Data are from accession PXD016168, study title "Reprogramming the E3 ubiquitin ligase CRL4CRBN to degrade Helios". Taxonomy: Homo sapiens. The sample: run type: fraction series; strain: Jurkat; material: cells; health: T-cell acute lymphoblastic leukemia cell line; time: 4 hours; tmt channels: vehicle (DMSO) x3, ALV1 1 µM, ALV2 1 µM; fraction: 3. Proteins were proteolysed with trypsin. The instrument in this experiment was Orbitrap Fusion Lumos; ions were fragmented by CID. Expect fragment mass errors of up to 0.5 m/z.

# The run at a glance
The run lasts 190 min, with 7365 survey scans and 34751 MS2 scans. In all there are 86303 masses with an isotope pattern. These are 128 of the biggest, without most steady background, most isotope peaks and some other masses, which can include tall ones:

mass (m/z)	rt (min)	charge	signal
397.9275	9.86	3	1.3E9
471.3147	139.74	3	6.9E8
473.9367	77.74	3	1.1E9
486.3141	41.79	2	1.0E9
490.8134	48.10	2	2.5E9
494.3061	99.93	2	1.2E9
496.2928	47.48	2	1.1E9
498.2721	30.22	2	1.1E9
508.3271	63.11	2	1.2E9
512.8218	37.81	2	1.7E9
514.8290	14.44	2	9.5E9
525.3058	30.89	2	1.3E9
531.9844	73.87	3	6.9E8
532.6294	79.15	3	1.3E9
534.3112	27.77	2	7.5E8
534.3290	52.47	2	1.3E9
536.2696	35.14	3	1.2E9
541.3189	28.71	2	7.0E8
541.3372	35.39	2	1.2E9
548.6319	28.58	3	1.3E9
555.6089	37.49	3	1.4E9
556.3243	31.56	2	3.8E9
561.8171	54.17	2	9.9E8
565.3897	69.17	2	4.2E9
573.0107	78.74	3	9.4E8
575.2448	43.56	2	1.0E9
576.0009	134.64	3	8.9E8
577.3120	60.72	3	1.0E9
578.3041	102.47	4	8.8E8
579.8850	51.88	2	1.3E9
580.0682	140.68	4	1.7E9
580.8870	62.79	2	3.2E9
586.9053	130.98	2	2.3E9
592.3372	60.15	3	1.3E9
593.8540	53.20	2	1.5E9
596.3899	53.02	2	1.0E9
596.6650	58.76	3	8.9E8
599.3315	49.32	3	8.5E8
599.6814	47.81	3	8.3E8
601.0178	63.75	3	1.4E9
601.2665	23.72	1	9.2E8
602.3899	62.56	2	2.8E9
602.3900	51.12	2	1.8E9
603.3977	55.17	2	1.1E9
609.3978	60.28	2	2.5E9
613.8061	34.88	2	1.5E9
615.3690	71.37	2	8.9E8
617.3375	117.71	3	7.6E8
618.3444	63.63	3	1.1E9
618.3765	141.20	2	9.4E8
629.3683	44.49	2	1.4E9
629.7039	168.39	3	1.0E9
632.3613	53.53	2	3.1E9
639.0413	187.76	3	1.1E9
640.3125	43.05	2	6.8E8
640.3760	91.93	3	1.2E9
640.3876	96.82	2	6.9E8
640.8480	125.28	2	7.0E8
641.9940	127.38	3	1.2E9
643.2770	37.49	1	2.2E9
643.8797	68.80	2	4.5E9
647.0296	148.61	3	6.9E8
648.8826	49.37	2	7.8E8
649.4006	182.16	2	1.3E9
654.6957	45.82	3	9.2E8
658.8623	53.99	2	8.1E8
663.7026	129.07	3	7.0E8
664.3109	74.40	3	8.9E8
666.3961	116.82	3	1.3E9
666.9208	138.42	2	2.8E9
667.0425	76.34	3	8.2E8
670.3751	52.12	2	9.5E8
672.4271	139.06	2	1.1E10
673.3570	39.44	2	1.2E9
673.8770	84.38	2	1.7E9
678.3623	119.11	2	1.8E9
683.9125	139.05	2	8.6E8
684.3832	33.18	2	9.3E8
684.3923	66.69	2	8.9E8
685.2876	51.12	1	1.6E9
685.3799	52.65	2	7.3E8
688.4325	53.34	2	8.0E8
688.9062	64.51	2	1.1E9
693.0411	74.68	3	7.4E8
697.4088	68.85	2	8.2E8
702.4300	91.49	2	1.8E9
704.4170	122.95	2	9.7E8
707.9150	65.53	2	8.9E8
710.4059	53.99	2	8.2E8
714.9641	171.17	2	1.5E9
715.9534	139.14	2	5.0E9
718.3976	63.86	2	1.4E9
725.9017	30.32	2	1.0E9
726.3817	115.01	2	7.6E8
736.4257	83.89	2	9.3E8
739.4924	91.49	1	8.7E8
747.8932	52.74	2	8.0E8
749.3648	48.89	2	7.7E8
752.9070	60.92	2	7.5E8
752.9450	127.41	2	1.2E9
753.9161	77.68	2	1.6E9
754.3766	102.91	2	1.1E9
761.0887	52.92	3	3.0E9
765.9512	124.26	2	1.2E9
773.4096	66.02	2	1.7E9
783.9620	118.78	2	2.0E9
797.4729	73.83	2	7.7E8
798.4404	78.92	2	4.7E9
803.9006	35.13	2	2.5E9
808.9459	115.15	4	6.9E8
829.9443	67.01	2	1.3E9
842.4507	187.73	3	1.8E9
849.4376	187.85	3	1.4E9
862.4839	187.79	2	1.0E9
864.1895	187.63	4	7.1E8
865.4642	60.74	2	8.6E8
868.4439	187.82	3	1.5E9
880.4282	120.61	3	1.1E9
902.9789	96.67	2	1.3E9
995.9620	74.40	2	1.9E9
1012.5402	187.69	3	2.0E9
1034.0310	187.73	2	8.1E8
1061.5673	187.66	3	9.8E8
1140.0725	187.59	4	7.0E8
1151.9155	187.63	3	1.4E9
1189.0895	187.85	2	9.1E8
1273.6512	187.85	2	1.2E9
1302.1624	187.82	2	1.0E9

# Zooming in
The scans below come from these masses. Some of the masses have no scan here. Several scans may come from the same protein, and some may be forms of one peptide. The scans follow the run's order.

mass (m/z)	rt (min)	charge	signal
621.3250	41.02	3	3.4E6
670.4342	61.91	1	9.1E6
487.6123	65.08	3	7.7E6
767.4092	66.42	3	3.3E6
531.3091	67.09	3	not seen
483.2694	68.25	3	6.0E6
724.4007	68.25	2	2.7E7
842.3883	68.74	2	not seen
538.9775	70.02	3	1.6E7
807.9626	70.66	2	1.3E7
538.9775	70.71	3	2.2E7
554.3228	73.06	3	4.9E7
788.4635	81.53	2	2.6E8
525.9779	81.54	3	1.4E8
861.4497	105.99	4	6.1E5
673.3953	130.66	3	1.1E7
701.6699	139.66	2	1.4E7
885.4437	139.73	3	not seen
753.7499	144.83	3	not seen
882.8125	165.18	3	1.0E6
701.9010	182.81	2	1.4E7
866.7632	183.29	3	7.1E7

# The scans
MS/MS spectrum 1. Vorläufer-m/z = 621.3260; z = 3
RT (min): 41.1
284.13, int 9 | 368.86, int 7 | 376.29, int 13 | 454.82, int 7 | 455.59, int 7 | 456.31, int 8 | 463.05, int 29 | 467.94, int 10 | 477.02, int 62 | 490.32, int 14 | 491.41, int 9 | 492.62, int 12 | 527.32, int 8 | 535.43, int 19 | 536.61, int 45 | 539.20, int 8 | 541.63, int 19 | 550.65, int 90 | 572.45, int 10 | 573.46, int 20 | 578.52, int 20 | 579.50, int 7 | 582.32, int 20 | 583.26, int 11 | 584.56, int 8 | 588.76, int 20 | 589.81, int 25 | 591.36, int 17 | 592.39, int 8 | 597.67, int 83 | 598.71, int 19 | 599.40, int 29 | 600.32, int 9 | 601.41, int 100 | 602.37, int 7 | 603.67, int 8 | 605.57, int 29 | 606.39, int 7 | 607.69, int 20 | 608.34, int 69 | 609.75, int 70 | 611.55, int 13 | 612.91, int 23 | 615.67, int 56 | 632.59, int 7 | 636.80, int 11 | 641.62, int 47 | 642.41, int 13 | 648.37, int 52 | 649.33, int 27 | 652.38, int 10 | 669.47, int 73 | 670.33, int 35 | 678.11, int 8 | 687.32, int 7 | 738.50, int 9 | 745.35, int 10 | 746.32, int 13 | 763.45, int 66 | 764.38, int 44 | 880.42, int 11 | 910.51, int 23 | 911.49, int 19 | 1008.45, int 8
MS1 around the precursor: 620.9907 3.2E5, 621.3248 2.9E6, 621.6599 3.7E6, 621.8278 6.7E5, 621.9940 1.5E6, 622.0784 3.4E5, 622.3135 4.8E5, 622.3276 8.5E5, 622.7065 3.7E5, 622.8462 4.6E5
Explained peaks: y1 (376.29); y2 (490.32); y3 (591.36); y4 (648.37); y5 (763.45); y6 (910.51); y8^2 (597.67); b3 (582.32); b4 (669.47); b6^2 (477.02); b7^2 (550.65); b9^2 (636.80); b10^2 (687.32); b4-NH3 (652.38); parent-H2O^3 (615.67); y3 isotope (592.39); y4 isotope (649.33); b4 isotope (670.33)
Possible sequences:
#1 [+229.1629]-QSHSPWFN[+0.9840]GTNK[+229.1629] (prob. 98%)

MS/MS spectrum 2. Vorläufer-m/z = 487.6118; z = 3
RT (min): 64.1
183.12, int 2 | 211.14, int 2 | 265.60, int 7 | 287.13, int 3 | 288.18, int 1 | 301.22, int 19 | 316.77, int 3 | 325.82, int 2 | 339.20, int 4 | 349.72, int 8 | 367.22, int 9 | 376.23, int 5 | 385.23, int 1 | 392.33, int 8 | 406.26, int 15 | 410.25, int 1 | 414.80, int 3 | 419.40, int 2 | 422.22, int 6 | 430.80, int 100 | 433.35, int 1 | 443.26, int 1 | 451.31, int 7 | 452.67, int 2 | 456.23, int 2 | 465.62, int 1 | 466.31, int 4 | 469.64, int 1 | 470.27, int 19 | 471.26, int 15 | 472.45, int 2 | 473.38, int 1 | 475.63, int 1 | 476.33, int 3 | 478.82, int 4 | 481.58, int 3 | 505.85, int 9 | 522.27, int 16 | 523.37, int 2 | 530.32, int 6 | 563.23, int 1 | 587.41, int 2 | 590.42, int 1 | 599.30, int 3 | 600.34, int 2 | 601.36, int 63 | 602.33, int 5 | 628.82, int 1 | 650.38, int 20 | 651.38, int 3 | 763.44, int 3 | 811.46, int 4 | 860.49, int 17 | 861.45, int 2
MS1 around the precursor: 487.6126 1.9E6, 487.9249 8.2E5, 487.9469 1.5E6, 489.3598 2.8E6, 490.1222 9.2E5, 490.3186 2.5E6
Explained peaks: y3 (451.31); y4 (522.27); y5 (650.38); y5^2 (325.82); y6 (763.44); y7 (860.49); y7^2 (430.80); y8^2 (466.31); b1 (367.22); b2 (530.32); b3 (601.36); b3^2 (301.22); b4^2 (349.72); b5 (811.46); b5^2 (406.26); b6^2 (470.27); b7^2 (505.85); a1 (339.20); y4 isotope (523.37); b3 isotope (602.33); y5 isotope (651.38); y7 isotope (861.45)
Possible sequences:
#1 [+229.1629]-HYAPLQAYLR (prob. 99%)

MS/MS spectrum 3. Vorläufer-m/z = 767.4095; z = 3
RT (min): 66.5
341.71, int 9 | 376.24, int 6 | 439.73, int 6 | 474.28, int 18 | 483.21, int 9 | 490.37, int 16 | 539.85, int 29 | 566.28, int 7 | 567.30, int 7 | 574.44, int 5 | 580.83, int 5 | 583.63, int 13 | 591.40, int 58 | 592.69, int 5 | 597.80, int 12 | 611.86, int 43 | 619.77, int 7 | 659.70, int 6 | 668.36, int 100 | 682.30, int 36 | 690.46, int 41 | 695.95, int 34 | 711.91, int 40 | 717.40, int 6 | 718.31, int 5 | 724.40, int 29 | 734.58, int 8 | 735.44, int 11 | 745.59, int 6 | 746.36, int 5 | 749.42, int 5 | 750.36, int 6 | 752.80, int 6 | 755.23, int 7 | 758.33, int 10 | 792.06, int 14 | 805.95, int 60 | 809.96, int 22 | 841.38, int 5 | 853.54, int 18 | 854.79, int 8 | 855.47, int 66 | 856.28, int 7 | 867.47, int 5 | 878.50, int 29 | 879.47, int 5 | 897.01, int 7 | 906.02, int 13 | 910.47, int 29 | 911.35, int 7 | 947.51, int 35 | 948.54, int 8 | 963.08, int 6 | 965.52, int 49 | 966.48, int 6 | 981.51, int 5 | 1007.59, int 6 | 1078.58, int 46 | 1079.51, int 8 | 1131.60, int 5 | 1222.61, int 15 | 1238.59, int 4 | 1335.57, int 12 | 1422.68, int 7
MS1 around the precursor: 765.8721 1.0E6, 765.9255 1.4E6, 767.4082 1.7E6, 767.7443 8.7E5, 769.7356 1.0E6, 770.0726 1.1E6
Explained peaks: y1 (376.24); y2 (490.37); y3 (591.40); y4 (690.46); y5 (853.54); y6 (910.47); y7 (981.51); y8 (1078.58); y8^2 (539.85); y9 (1238.59); y9^2 (619.77); y10 (1335.57); y10^2 (668.36); y11 (1422.68); y11^2 (711.91); y13^2 (809.96); y14^2 (867.47); b4 (682.30); b4^2 (341.71); b6 (878.50); b6^2 (439.73); b7 (965.52); b7^2 (483.21); b9 (1222.61); b9^2 (611.86); b11^2 (695.95); b12^2 (724.40); b13^2 (805.95); b14^2 (855.47); b15^2 (906.02); b16^2 (963.08); y3-NH3 (574.44); b7-H2O (947.51); b7-H2O^2 (474.28); b15-H2O^2 (897.01); b6 isotope (879.47); y6 isotope (911.35); b7-H2O isotope (948.54); b7 isotope (966.48); y8 isotope (1079.51)
Possible sequences:
#1 [+229.1629]-SLHDPVSPC[+57.0215]PAGYVTNK[+229.1629] (prob. 99%)

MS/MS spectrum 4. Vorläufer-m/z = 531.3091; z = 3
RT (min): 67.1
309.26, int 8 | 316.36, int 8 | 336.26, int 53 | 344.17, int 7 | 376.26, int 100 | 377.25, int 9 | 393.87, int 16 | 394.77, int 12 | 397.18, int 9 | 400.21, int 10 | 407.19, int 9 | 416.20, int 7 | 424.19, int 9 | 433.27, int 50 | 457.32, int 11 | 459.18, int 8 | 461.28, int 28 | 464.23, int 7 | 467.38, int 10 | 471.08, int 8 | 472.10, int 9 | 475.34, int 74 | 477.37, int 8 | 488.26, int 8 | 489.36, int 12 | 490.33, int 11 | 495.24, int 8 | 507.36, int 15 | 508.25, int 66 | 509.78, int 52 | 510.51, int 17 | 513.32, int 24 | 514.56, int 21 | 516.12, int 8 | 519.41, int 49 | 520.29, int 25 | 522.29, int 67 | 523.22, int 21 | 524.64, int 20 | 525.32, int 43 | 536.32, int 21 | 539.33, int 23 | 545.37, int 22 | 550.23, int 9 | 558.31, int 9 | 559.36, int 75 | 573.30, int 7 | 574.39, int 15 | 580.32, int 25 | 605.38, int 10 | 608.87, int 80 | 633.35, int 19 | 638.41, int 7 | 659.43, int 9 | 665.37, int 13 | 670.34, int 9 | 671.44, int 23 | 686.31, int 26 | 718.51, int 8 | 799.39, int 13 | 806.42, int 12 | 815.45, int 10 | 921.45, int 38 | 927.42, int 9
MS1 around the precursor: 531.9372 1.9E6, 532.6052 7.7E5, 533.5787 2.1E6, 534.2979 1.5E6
Explained peaks: y1 (376.26); y2 (475.34); y4 (671.44); y4^2 (336.26); y5^2 (393.87); y6^2 (467.38); b3 (558.31); b4 (659.43); b5 (806.42); b6 (921.45); b6^2 (461.28); b7^2 (509.78); b8^2 (559.36); b9^2 (608.87); y2-H2O (457.32); y3 or y8^2 (574.39); parent-H2O^3 (525.32); y1 isotope (377.25)
Possible sequences:
#1 [+229.1629]-QSLTM[+15.9949]DPVVK[+229.1629] (prob. 99%)

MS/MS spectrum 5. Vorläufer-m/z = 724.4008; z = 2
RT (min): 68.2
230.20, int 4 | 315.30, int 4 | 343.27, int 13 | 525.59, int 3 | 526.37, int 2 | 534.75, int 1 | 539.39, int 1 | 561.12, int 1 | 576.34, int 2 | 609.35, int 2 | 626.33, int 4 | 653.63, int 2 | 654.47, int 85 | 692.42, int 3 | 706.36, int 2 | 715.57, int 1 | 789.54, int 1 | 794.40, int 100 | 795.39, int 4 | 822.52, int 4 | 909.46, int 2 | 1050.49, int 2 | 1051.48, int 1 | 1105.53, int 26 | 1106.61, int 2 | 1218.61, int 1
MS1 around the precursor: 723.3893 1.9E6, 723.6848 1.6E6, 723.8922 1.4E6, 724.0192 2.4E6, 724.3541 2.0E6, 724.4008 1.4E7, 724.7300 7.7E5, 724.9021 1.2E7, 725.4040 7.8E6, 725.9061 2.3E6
Explained peaks: y7 (794.40); y10 (1105.53); b1 (343.27); b3 (539.39); b4 (654.47); b6 (822.52); y5-NH3 (609.35); a1 (315.30); y7 isotope (795.39); y10 isotope (1106.61)
Possible sequences:
#1 [+229.1629]-LPVDPAPPC[+57.0215]PR (prob. 90%)

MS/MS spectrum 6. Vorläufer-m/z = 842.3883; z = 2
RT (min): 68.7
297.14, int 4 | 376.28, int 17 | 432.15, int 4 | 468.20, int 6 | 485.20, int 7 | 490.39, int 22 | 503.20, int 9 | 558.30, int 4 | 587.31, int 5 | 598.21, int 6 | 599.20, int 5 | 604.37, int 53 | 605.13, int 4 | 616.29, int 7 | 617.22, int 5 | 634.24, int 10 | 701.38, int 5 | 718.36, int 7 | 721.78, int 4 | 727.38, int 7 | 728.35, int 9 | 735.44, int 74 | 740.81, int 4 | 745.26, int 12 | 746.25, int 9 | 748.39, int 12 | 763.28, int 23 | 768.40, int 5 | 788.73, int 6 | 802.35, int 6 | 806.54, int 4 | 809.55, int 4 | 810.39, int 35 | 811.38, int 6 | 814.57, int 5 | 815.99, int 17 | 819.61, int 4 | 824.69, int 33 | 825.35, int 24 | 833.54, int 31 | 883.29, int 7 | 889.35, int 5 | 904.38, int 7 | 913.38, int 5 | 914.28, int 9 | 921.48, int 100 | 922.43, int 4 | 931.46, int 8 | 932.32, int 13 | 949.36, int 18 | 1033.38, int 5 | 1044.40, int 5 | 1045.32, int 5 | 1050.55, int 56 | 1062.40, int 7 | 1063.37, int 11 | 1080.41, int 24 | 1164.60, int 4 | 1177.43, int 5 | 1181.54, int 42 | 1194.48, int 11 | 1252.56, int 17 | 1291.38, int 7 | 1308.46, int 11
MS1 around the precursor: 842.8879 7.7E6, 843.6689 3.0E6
Explained peaks: y1 (376.28); y2 (490.39); y3 (604.37); y4 (735.44); y5 (921.48); y6 (1050.55); y7 (1181.54); y8 (1252.56); y10^2 (748.39); b4 (432.15); b5 (503.20); b6 (634.24); b7 (763.28); b8 (949.36); b9 (1080.41); b10 (1194.48); b11 (1308.46); y3-NH3 (587.31); y4-NH3 (718.36); y5-NH3 (904.38); y7-NH3 (1164.60); b5-H2O (485.20); b6-H2O (616.29); b7-H2O (745.26); b8-H2O (931.46); b8-NH3 (932.32); b9-H2O (1062.40); b9-NH3 (1063.37); b10-NH3 (1177.43); b11-NH3 (1291.38); parent-H2O^2 (833.54); y5 isotope (922.43)
Possible sequences:
#1 STNEAMEWMNNK[+229.1629] (prob. 99%)

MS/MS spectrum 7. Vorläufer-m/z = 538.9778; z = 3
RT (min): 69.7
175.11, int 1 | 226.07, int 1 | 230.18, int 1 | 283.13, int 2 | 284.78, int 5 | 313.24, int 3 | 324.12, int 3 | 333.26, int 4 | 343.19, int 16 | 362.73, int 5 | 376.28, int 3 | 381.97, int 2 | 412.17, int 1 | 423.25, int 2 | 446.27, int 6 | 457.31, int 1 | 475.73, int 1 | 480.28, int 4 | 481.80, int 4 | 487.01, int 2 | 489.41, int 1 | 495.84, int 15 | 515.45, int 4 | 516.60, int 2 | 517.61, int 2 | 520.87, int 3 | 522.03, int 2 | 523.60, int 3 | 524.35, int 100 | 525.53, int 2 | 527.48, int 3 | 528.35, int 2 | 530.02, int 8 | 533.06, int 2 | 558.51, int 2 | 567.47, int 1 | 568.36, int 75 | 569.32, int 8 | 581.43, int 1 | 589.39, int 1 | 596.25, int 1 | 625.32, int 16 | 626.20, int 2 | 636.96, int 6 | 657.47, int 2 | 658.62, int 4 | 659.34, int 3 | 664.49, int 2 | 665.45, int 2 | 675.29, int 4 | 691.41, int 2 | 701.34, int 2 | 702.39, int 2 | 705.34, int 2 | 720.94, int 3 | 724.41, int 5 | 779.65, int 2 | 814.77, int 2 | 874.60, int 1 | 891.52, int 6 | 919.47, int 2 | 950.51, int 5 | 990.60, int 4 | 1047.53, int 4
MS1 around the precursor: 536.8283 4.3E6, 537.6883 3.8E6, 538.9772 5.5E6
Explained peaks: y3 (343.19); y6 (625.32); y6^2 (313.24); y7 (724.41); y7^2 (362.73); y9 (950.51); b6 (891.52); b6^2 (446.27); b7 (990.60); b7^2 (495.84); b12^2 (720.94); y10^2 or b8^2 (524.35); y5 or b3 (568.36); y6 isotope (626.20)
Possible sequences:
#1 [+229.1629]-LPQPPEVGPQPAR (prob. 99%)

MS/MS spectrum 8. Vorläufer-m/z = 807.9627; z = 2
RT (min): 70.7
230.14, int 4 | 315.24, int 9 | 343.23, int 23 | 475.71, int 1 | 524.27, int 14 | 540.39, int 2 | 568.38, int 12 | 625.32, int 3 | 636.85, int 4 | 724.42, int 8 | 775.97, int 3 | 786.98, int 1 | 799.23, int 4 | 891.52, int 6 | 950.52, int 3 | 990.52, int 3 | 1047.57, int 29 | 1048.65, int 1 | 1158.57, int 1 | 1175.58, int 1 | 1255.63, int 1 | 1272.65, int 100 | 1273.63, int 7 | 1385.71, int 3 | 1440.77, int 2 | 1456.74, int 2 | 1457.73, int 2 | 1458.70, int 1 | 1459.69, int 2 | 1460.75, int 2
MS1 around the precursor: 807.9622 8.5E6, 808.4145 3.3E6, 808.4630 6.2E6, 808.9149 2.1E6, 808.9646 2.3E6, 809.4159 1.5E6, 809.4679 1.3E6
The same neutral mass as scan 7, in a different charge state. Recurring here: scan 7's b6, b7, y6, y7 and y9.
Explained peaks: y6 (625.32); y7 (724.42); y9 (950.52); y10^2 (524.27); y11 (1175.58); y12 (1272.65); y12^2 (636.85); b6 (891.52); b7 (990.52); b12 (1440.77); y11-NH3 (1158.57); a1 (315.24); a3 (540.39); y3 or b1 (343.23); b3 or y5 (568.38); y10 or b8 (1047.57); y12 isotope (1273.63)
Possible sequences:
#1 [+229.1629]-LPQPPEVGPQPAR (prob. 99%)

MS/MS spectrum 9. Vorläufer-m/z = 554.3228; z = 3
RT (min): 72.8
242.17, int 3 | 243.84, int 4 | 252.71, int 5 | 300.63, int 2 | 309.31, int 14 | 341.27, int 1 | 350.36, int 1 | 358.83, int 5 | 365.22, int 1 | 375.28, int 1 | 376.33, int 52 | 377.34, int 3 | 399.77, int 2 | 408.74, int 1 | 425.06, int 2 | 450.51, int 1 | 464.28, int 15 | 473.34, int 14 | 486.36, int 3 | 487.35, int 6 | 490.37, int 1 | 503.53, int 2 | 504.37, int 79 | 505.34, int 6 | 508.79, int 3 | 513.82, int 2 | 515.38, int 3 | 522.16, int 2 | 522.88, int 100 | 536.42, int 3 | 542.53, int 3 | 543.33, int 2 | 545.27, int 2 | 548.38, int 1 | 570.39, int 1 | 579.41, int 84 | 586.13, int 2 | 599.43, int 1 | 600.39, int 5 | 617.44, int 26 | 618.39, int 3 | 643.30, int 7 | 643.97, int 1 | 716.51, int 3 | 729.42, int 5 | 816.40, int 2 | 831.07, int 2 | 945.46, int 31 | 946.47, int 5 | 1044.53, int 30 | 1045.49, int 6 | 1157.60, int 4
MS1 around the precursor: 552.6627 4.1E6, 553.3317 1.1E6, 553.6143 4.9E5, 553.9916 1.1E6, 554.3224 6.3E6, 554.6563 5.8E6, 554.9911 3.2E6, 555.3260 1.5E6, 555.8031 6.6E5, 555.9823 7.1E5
Explained peaks: y1 (376.33); y2 (504.37); y2^2 (252.71); y3 (617.44); y3^2 (309.31); y4 (716.51); y4^2 (358.83); b3 (600.39); b4 (729.42); b5 (816.40); b6 (945.46); b6^2 (473.34); b7 (1044.53); b7^2 (522.88); b8 (1157.60); b8^2 (579.41); b9^2 (643.30); y2-H2O (486.36); y2-NH3 (487.35); b6-H2O^2 (464.28); b7-H2O^2 (513.82); y1 isotope (377.34); y2 isotope (505.34); y3 isotope (618.39); b6 isotope (946.47); b7 isotope (1045.49)
Possible sequences:
#1 [+229.1629]-LQEESEVLQK[+229.1629] (prob. 99%)

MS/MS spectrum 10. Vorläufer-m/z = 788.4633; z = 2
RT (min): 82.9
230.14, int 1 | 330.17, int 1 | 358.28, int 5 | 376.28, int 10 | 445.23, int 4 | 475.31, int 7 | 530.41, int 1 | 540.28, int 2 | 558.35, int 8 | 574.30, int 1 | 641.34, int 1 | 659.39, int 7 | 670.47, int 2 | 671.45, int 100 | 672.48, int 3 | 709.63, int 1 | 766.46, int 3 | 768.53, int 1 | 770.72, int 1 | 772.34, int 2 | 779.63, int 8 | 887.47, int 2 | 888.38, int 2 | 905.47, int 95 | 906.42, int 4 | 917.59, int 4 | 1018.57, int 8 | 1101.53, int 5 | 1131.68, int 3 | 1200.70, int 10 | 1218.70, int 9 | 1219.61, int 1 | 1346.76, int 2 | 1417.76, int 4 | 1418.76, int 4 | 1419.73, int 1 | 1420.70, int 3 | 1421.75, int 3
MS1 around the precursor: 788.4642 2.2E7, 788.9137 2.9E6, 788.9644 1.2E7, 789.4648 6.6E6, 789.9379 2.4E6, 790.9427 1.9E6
Compared with scan 4, the neutral mass is about 15.99 Da lighter. Recurring here: scan 4's b3, b4, y1, y2 and y4. Shifted by that mass: that scan's b6 to 905.47.
Explained peaks: y1 (376.28); y2 (475.31); y4 (671.45); y6 (917.59); y7 (1018.57); y8 (1131.68); y9 (1218.70); b2 (445.23); b3 (558.35); b4 (659.39); b6 (905.47); b8 (1101.53); b9 (1200.70); y5-H2O (768.53); b3-H2O (540.28); b4-H2O (641.34); b5-H2O (772.34); b6-H2O (887.47); a3 (530.41); parent-H2O^2 (779.63); y4 isotope (672.48); b6 isotope (906.42); y9 isotope (1219.61)
Possible sequences:
#1 [+229.1629]-QSLTMDPVVK[+229.1629] (prob. 99%)

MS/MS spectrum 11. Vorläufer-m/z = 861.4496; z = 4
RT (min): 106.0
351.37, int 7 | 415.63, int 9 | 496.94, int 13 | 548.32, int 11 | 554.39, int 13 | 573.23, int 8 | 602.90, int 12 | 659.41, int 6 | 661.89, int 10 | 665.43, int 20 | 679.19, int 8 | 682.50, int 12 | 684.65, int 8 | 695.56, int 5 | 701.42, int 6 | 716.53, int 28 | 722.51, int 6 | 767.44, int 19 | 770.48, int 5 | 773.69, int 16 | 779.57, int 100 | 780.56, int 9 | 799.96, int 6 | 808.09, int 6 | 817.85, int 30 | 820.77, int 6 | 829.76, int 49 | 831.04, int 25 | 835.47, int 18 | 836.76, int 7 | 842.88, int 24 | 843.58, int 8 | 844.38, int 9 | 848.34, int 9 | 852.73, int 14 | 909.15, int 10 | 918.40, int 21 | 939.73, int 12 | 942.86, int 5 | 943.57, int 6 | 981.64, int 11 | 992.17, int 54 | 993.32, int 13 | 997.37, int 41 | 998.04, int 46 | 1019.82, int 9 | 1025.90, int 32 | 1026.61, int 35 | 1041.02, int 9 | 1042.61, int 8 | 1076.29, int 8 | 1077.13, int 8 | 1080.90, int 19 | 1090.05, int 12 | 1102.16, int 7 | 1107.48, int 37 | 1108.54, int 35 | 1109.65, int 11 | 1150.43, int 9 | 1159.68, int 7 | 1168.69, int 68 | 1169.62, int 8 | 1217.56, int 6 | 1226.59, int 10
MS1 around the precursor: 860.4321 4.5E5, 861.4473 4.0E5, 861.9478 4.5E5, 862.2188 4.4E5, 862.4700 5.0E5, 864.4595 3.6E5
Explained peaks: y19^2 (997.37); y20^2 (1025.90); y21^2 (1076.29); b3 (573.23); b4 (701.42); b7^2 (554.39); b7 or b19^2 (1107.48)
Possible sequences:
#1 [+229.1629]-QSQQQYDPSTGPPVQNAASLHTPLPQLPGR isolated at M+1 (prob. 35%)

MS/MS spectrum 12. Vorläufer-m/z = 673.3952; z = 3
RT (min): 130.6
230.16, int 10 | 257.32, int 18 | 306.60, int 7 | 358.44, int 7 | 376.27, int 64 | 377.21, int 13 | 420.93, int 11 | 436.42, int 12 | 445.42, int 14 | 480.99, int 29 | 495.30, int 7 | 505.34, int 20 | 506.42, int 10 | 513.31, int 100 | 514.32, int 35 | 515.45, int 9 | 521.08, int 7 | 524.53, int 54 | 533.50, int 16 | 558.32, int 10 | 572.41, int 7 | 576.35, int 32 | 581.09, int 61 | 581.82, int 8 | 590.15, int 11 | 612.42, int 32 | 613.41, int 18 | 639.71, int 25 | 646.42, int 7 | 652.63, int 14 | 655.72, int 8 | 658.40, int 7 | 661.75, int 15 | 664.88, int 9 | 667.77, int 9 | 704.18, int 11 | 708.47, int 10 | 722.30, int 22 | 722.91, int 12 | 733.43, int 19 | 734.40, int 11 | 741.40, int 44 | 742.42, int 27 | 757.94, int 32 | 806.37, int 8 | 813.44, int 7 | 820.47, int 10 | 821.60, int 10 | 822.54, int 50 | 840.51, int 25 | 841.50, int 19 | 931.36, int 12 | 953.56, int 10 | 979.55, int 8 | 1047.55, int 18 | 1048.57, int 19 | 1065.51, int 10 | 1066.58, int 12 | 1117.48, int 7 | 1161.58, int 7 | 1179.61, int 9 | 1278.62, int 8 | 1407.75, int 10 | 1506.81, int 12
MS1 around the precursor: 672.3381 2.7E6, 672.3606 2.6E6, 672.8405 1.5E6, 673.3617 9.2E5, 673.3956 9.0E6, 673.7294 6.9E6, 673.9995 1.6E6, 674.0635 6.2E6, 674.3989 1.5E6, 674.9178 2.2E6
Explained peaks: y1 (376.27); y2 (513.31); y2^2 (257.32); y3 (612.42); y3^2 (306.60); y4 (741.40); y5 (840.51); y5^2 (420.93); y6 (953.56); y7^2 (521.08); b5 (733.43); b6 (820.47); b9 (1065.51); b9^2 (533.50); b10^2 (590.15); b11^2 (639.71); b12^2 (704.18); y2-H2O (495.30); b7-H2O^2 (445.42); b8-H2O^2 (480.99); b9-H2O (1047.55); b9-H2O^2 (524.53); b10-H2O^2 (581.09); parent-H2O^3 (667.77); y1 isotope (377.21); y2 isotope (514.32); b5 isotope (734.40); y4 isotope (742.42)
Possible sequences:
#1 [+229.1629]-GIFSVSSASLVEVHK[+229.1629] (prob. 99%)

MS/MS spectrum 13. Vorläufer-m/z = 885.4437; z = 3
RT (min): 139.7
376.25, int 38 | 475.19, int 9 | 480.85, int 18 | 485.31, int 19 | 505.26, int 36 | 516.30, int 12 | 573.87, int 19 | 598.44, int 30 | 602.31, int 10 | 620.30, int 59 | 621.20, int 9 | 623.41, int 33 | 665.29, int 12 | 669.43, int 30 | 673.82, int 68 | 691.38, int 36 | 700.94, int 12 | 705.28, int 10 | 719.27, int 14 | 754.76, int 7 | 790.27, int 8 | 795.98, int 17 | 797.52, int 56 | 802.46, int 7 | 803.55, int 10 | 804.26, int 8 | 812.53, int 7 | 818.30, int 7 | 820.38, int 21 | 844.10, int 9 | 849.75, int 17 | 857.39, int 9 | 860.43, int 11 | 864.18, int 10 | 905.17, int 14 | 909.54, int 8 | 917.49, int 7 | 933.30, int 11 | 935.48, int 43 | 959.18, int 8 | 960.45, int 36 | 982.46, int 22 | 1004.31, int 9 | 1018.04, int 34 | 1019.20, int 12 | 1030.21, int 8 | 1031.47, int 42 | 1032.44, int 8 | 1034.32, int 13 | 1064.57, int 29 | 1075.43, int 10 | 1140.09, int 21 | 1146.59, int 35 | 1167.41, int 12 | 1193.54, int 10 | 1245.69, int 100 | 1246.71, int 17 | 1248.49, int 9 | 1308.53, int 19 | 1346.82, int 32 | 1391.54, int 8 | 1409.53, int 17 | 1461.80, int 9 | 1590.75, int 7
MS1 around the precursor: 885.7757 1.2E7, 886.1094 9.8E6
Explained peaks: y1 (376.25); y2 (505.26); y3 (620.30); y4 (691.38); y5 (820.38); y6 (935.48); y7 (1064.57); y8 (1193.54); y9 (1308.53); y10 (1409.53); y10^2 (705.28); y11^2 (754.76); y12^2 (812.53); b3 (485.31); b4 (598.44); b5 (669.43); b6 (797.52); b7 (960.45); b7^2 (480.85); b8 (1031.47); b8^2 (516.30); b9 (1146.59); b10 (1245.69); b10^2 (623.41); b11 (1346.82); b11^2 (673.82); b12 (1461.80); b13 (1590.75); b13^2 (795.98); b14^2 (860.43); b16^2 (982.46); b17^2 (1018.04); b18^2 (1075.43); b19^2 (1140.09); y3-H2O (602.31); y5-H2O (802.46); y6-H2O (917.49); y10-H2O (1391.54); y3 isotope (621.20); b8 isotope (1032.44); b10 isotope (1246.71)
Possible sequences:
#1 [+229.1629]-AALLAQYADVTDEEDEADEK[+229.1629] (prob. 99%)

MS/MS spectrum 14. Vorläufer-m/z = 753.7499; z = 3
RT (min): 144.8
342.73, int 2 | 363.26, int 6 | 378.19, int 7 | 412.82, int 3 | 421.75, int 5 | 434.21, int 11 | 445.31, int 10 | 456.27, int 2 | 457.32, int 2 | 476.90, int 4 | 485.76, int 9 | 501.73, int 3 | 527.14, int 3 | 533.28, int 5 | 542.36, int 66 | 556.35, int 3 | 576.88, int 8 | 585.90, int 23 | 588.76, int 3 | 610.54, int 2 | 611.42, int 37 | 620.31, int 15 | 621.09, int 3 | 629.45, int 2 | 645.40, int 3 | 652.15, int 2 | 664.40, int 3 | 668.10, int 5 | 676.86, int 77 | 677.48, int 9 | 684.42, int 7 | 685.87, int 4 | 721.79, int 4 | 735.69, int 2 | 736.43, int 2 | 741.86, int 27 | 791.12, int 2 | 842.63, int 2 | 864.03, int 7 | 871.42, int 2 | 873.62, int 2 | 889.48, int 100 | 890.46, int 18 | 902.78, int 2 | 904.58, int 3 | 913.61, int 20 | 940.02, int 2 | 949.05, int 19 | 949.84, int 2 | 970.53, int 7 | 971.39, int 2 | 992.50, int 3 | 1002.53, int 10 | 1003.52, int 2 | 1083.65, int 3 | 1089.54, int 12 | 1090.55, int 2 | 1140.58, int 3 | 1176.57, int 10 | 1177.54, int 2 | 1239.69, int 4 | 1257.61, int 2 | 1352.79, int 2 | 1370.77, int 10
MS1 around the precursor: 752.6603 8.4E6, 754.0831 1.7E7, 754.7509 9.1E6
Explained peaks: y3 (363.26); y4 (434.21); y5 (533.28); y6 (664.40); y8 (889.48); y8^2 (445.31); y9 (1002.53); y9^2 (501.73); y10 (1089.54); y11 (1176.57); y11^2 (588.76); y12^2 (645.40); b3 (556.35); b4 (684.42); b7 (970.53); b7^2 (485.76); b8 (1083.65); b8^2 (542.36); b9^2 (585.90); b10 (1257.61); b11 (1370.77); b11^2 (685.87); b14^2 (864.03); b15^2 (913.61); b16^2 (949.05); b17^2 (992.50); b9-H2O^2 (576.88); b10-H2O (1239.69); b10-H2O^2 (620.31); b11-H2O^2 (676.86); b15-H2O^2 (904.58); b16-H2O^2 (940.02); y8 isotope (890.46); b7 isotope (971.39); y9 isotope (1003.52); y10 isotope (1090.55); y11 isotope (1177.54)
Possible sequences:
#1 [+229.1629]-VQVQASQLSSLPQMVASTR (prob. 99%)

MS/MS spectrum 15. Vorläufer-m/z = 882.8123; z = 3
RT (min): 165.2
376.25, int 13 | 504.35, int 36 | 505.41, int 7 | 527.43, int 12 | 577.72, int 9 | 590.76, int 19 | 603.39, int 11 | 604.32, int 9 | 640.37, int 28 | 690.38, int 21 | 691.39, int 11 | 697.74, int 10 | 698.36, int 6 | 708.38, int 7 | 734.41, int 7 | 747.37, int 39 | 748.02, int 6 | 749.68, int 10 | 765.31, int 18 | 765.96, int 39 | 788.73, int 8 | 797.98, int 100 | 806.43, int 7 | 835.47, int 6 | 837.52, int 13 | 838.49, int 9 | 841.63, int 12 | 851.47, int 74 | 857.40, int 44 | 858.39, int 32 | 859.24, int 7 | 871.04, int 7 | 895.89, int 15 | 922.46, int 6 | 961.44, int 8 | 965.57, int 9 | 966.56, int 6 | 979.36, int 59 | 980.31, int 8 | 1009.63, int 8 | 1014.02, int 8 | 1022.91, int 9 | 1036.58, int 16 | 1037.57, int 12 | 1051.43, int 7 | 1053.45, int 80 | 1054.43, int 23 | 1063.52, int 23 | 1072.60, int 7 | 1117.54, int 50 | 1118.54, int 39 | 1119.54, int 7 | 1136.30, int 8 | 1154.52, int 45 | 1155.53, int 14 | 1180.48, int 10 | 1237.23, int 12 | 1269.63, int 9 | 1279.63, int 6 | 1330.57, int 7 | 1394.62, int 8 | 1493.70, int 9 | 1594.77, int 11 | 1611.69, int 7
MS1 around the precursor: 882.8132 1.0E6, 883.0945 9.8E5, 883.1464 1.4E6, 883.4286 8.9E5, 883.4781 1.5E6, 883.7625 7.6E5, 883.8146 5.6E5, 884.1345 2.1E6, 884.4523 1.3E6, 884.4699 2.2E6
Explained peaks: y1 (376.25); y2 (504.35); y3 (603.39); y4 (690.38); y5 (837.52); y6 (965.57); y7 (1036.58); y12^2 (765.31); y14^2 (895.89); y16^2 (1009.63); b6 (857.40); b8 (1117.54); b12^2 (749.68); b14^2 (841.63); b16^2 (979.36); b17^2 (1022.91); b19^2 (1136.30); b18-H2O^2 or b18-NH3^2 (1063.52); y2 isotope (505.41); y4 isotope (691.39); y5 isotope (838.49); y6 isotope (966.56); y7 isotope (1037.57); b8 isotope (1118.54)
Possible sequences:
#1 [+229.1629]-SSPQDLPYPDPAIAQFSVQK[+229.1629] (prob. 99%)

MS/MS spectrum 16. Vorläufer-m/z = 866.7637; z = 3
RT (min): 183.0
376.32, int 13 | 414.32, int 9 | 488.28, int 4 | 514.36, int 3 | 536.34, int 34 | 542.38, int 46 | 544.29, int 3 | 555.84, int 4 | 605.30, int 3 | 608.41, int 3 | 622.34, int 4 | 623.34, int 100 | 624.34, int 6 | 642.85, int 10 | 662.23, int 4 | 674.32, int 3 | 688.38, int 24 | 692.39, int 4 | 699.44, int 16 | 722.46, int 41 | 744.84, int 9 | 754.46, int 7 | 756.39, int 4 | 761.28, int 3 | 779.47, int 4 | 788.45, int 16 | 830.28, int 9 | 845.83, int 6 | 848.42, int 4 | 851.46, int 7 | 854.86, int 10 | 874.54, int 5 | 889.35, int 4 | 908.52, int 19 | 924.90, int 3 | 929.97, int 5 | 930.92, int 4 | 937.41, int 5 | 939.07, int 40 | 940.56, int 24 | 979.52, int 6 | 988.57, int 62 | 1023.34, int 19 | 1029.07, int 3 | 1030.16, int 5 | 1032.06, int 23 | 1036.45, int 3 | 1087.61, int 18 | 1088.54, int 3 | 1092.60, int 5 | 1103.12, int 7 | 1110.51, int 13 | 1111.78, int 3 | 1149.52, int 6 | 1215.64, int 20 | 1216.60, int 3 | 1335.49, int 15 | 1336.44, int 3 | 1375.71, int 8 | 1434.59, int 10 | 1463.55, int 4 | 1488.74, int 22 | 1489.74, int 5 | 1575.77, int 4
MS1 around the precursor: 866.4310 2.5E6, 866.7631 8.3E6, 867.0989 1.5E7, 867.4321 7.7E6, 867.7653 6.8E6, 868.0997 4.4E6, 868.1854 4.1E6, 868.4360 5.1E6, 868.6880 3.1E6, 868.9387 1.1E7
Explained peaks: y1 (376.32); y2 (536.34); y3 (623.34); y4 (722.46); y5 (851.46); y6 (908.52); y8 (1110.51); y8^2 (555.84); y10^2 (692.39); y11^2 (756.39); y12^2 (830.28); y15^2 (1029.07); y17^2 (1149.52); b2 (414.32); b3 (542.38); b5 (754.46); b6 (940.56); b7 (1087.61); b8 (1215.64); b9 (1375.71); b9^2 (688.38); b10 (1488.74); b10^2 (744.84); b11 (1575.77); b11^2 (788.45); b13^2 (874.54); b14^2 (939.07); b15^2 (988.57); b16^2 (1032.06); y3-H2O (605.30); y8-H2O (1092.60); b4-NH3 (622.34); b11-H2O^2 (779.47); b14-H2O^2 (929.97); b15-H2O^2 (979.52); b17-H2O^2 (1103.12); a3 (514.36); b16-H2O^2 or y7 (1023.34); y3 isotope (624.34); b7 isotope (1088.54); b8 isotope (1216.60); b10 isotope (1489.74)
Possible sequences:
#1 [+229.1629]-ALQPDWFQC[+57.0215]LSDGEVSC[+57.0215]K[+229.1629] (prob. 99%)

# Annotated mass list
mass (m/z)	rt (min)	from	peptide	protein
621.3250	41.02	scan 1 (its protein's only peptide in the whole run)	[+229.1629]-QSHSPWFN[+0.9840]GTNK[+229.1629]	PHRF1 (rests on one peptide)
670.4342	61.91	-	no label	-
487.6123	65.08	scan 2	[+229.1629]-HYAPLQAYLR	EP400
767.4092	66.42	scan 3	[+229.1629]-SLHDPVSPC[+57.0215]PAGYVTNK[+229.1629]	QTRT2
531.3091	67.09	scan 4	[+229.1629]-QSLTM[+15.9949]DPVVK[+229.1629]	HSPA4
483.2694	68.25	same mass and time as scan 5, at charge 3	[+229.1629]-LPVDPAPPC[+57.0215]PR	EP400
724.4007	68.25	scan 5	[+229.1629]-LPVDPAPPC[+57.0215]PR	EP400
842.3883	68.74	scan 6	STNEAMEWMNNK[+229.1629]	HSPA4
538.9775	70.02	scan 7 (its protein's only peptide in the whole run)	[+229.1629]-LPQPPEVGPQPAR	RBM33 (rests on one peptide)
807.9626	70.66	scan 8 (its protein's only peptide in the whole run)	[+229.1629]-LPQPPEVGPQPAR	RBM33 (rests on one peptide)
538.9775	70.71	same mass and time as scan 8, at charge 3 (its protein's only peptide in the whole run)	[+229.1629]-LPQPPEVGPQPAR	RBM33 (rests on one peptide)
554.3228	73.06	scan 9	[+229.1629]-LQEESEVLQK[+229.1629]	QTRT2
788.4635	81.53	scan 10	[+229.1629]-QSLTMDPVVK[+229.1629]	HSPA4
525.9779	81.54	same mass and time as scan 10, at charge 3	[+229.1629]-QSLTMDPVVK[+229.1629]	HSPA4
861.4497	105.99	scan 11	[+229.1629]-QSQQQYDPSTGPPVQNAASLHTPLPQLPGR isolated at M+1 (only a guess)	EP400, if the peptide is right
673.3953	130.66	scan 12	[+229.1629]-GIFSVSSASLVEVHK[+229.1629]	HSPA4
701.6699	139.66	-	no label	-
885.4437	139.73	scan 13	[+229.1629]-AALLAQYADVTDEEDEADEK[+229.1629]	CCDC43
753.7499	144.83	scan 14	[+229.1629]-VQVQASQLSSLPQMVASTR	EP400
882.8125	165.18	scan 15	[+229.1629]-SSPQDLPYPDPAIAQFSVQK[+229.1629]	HSPA4
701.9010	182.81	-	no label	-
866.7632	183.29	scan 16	[+229.1629]-ALQPDWFQC[+57.0215]LSDGEVSC[+57.0215]K[+229.1629]	QTRT2

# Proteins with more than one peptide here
- Scans 2, 5 and 14: 3 peptides of E1A-binding protein p400 (EP400, Q96L91). These scans cover residues 410-419 and 667-696 of its 3159 residues. Scan 11 may belong here too.
- Scans 3, 9 and 16: 3 peptides of Queuine tRNA-ribosyltransferase accessory subunit 2 (QTRT2, Q9H974). These scans cover residues 95-111, 135-152 and 177-186 of its 415 residues.
- Scans 4, 6, 10, 12 and 15: 4 peptides of Heat shock 70 kDa protein 4 (HSPA4, P34932). These scans cover residues 447-466, 488-502, 737-748 and 755-764 of its 840 residues.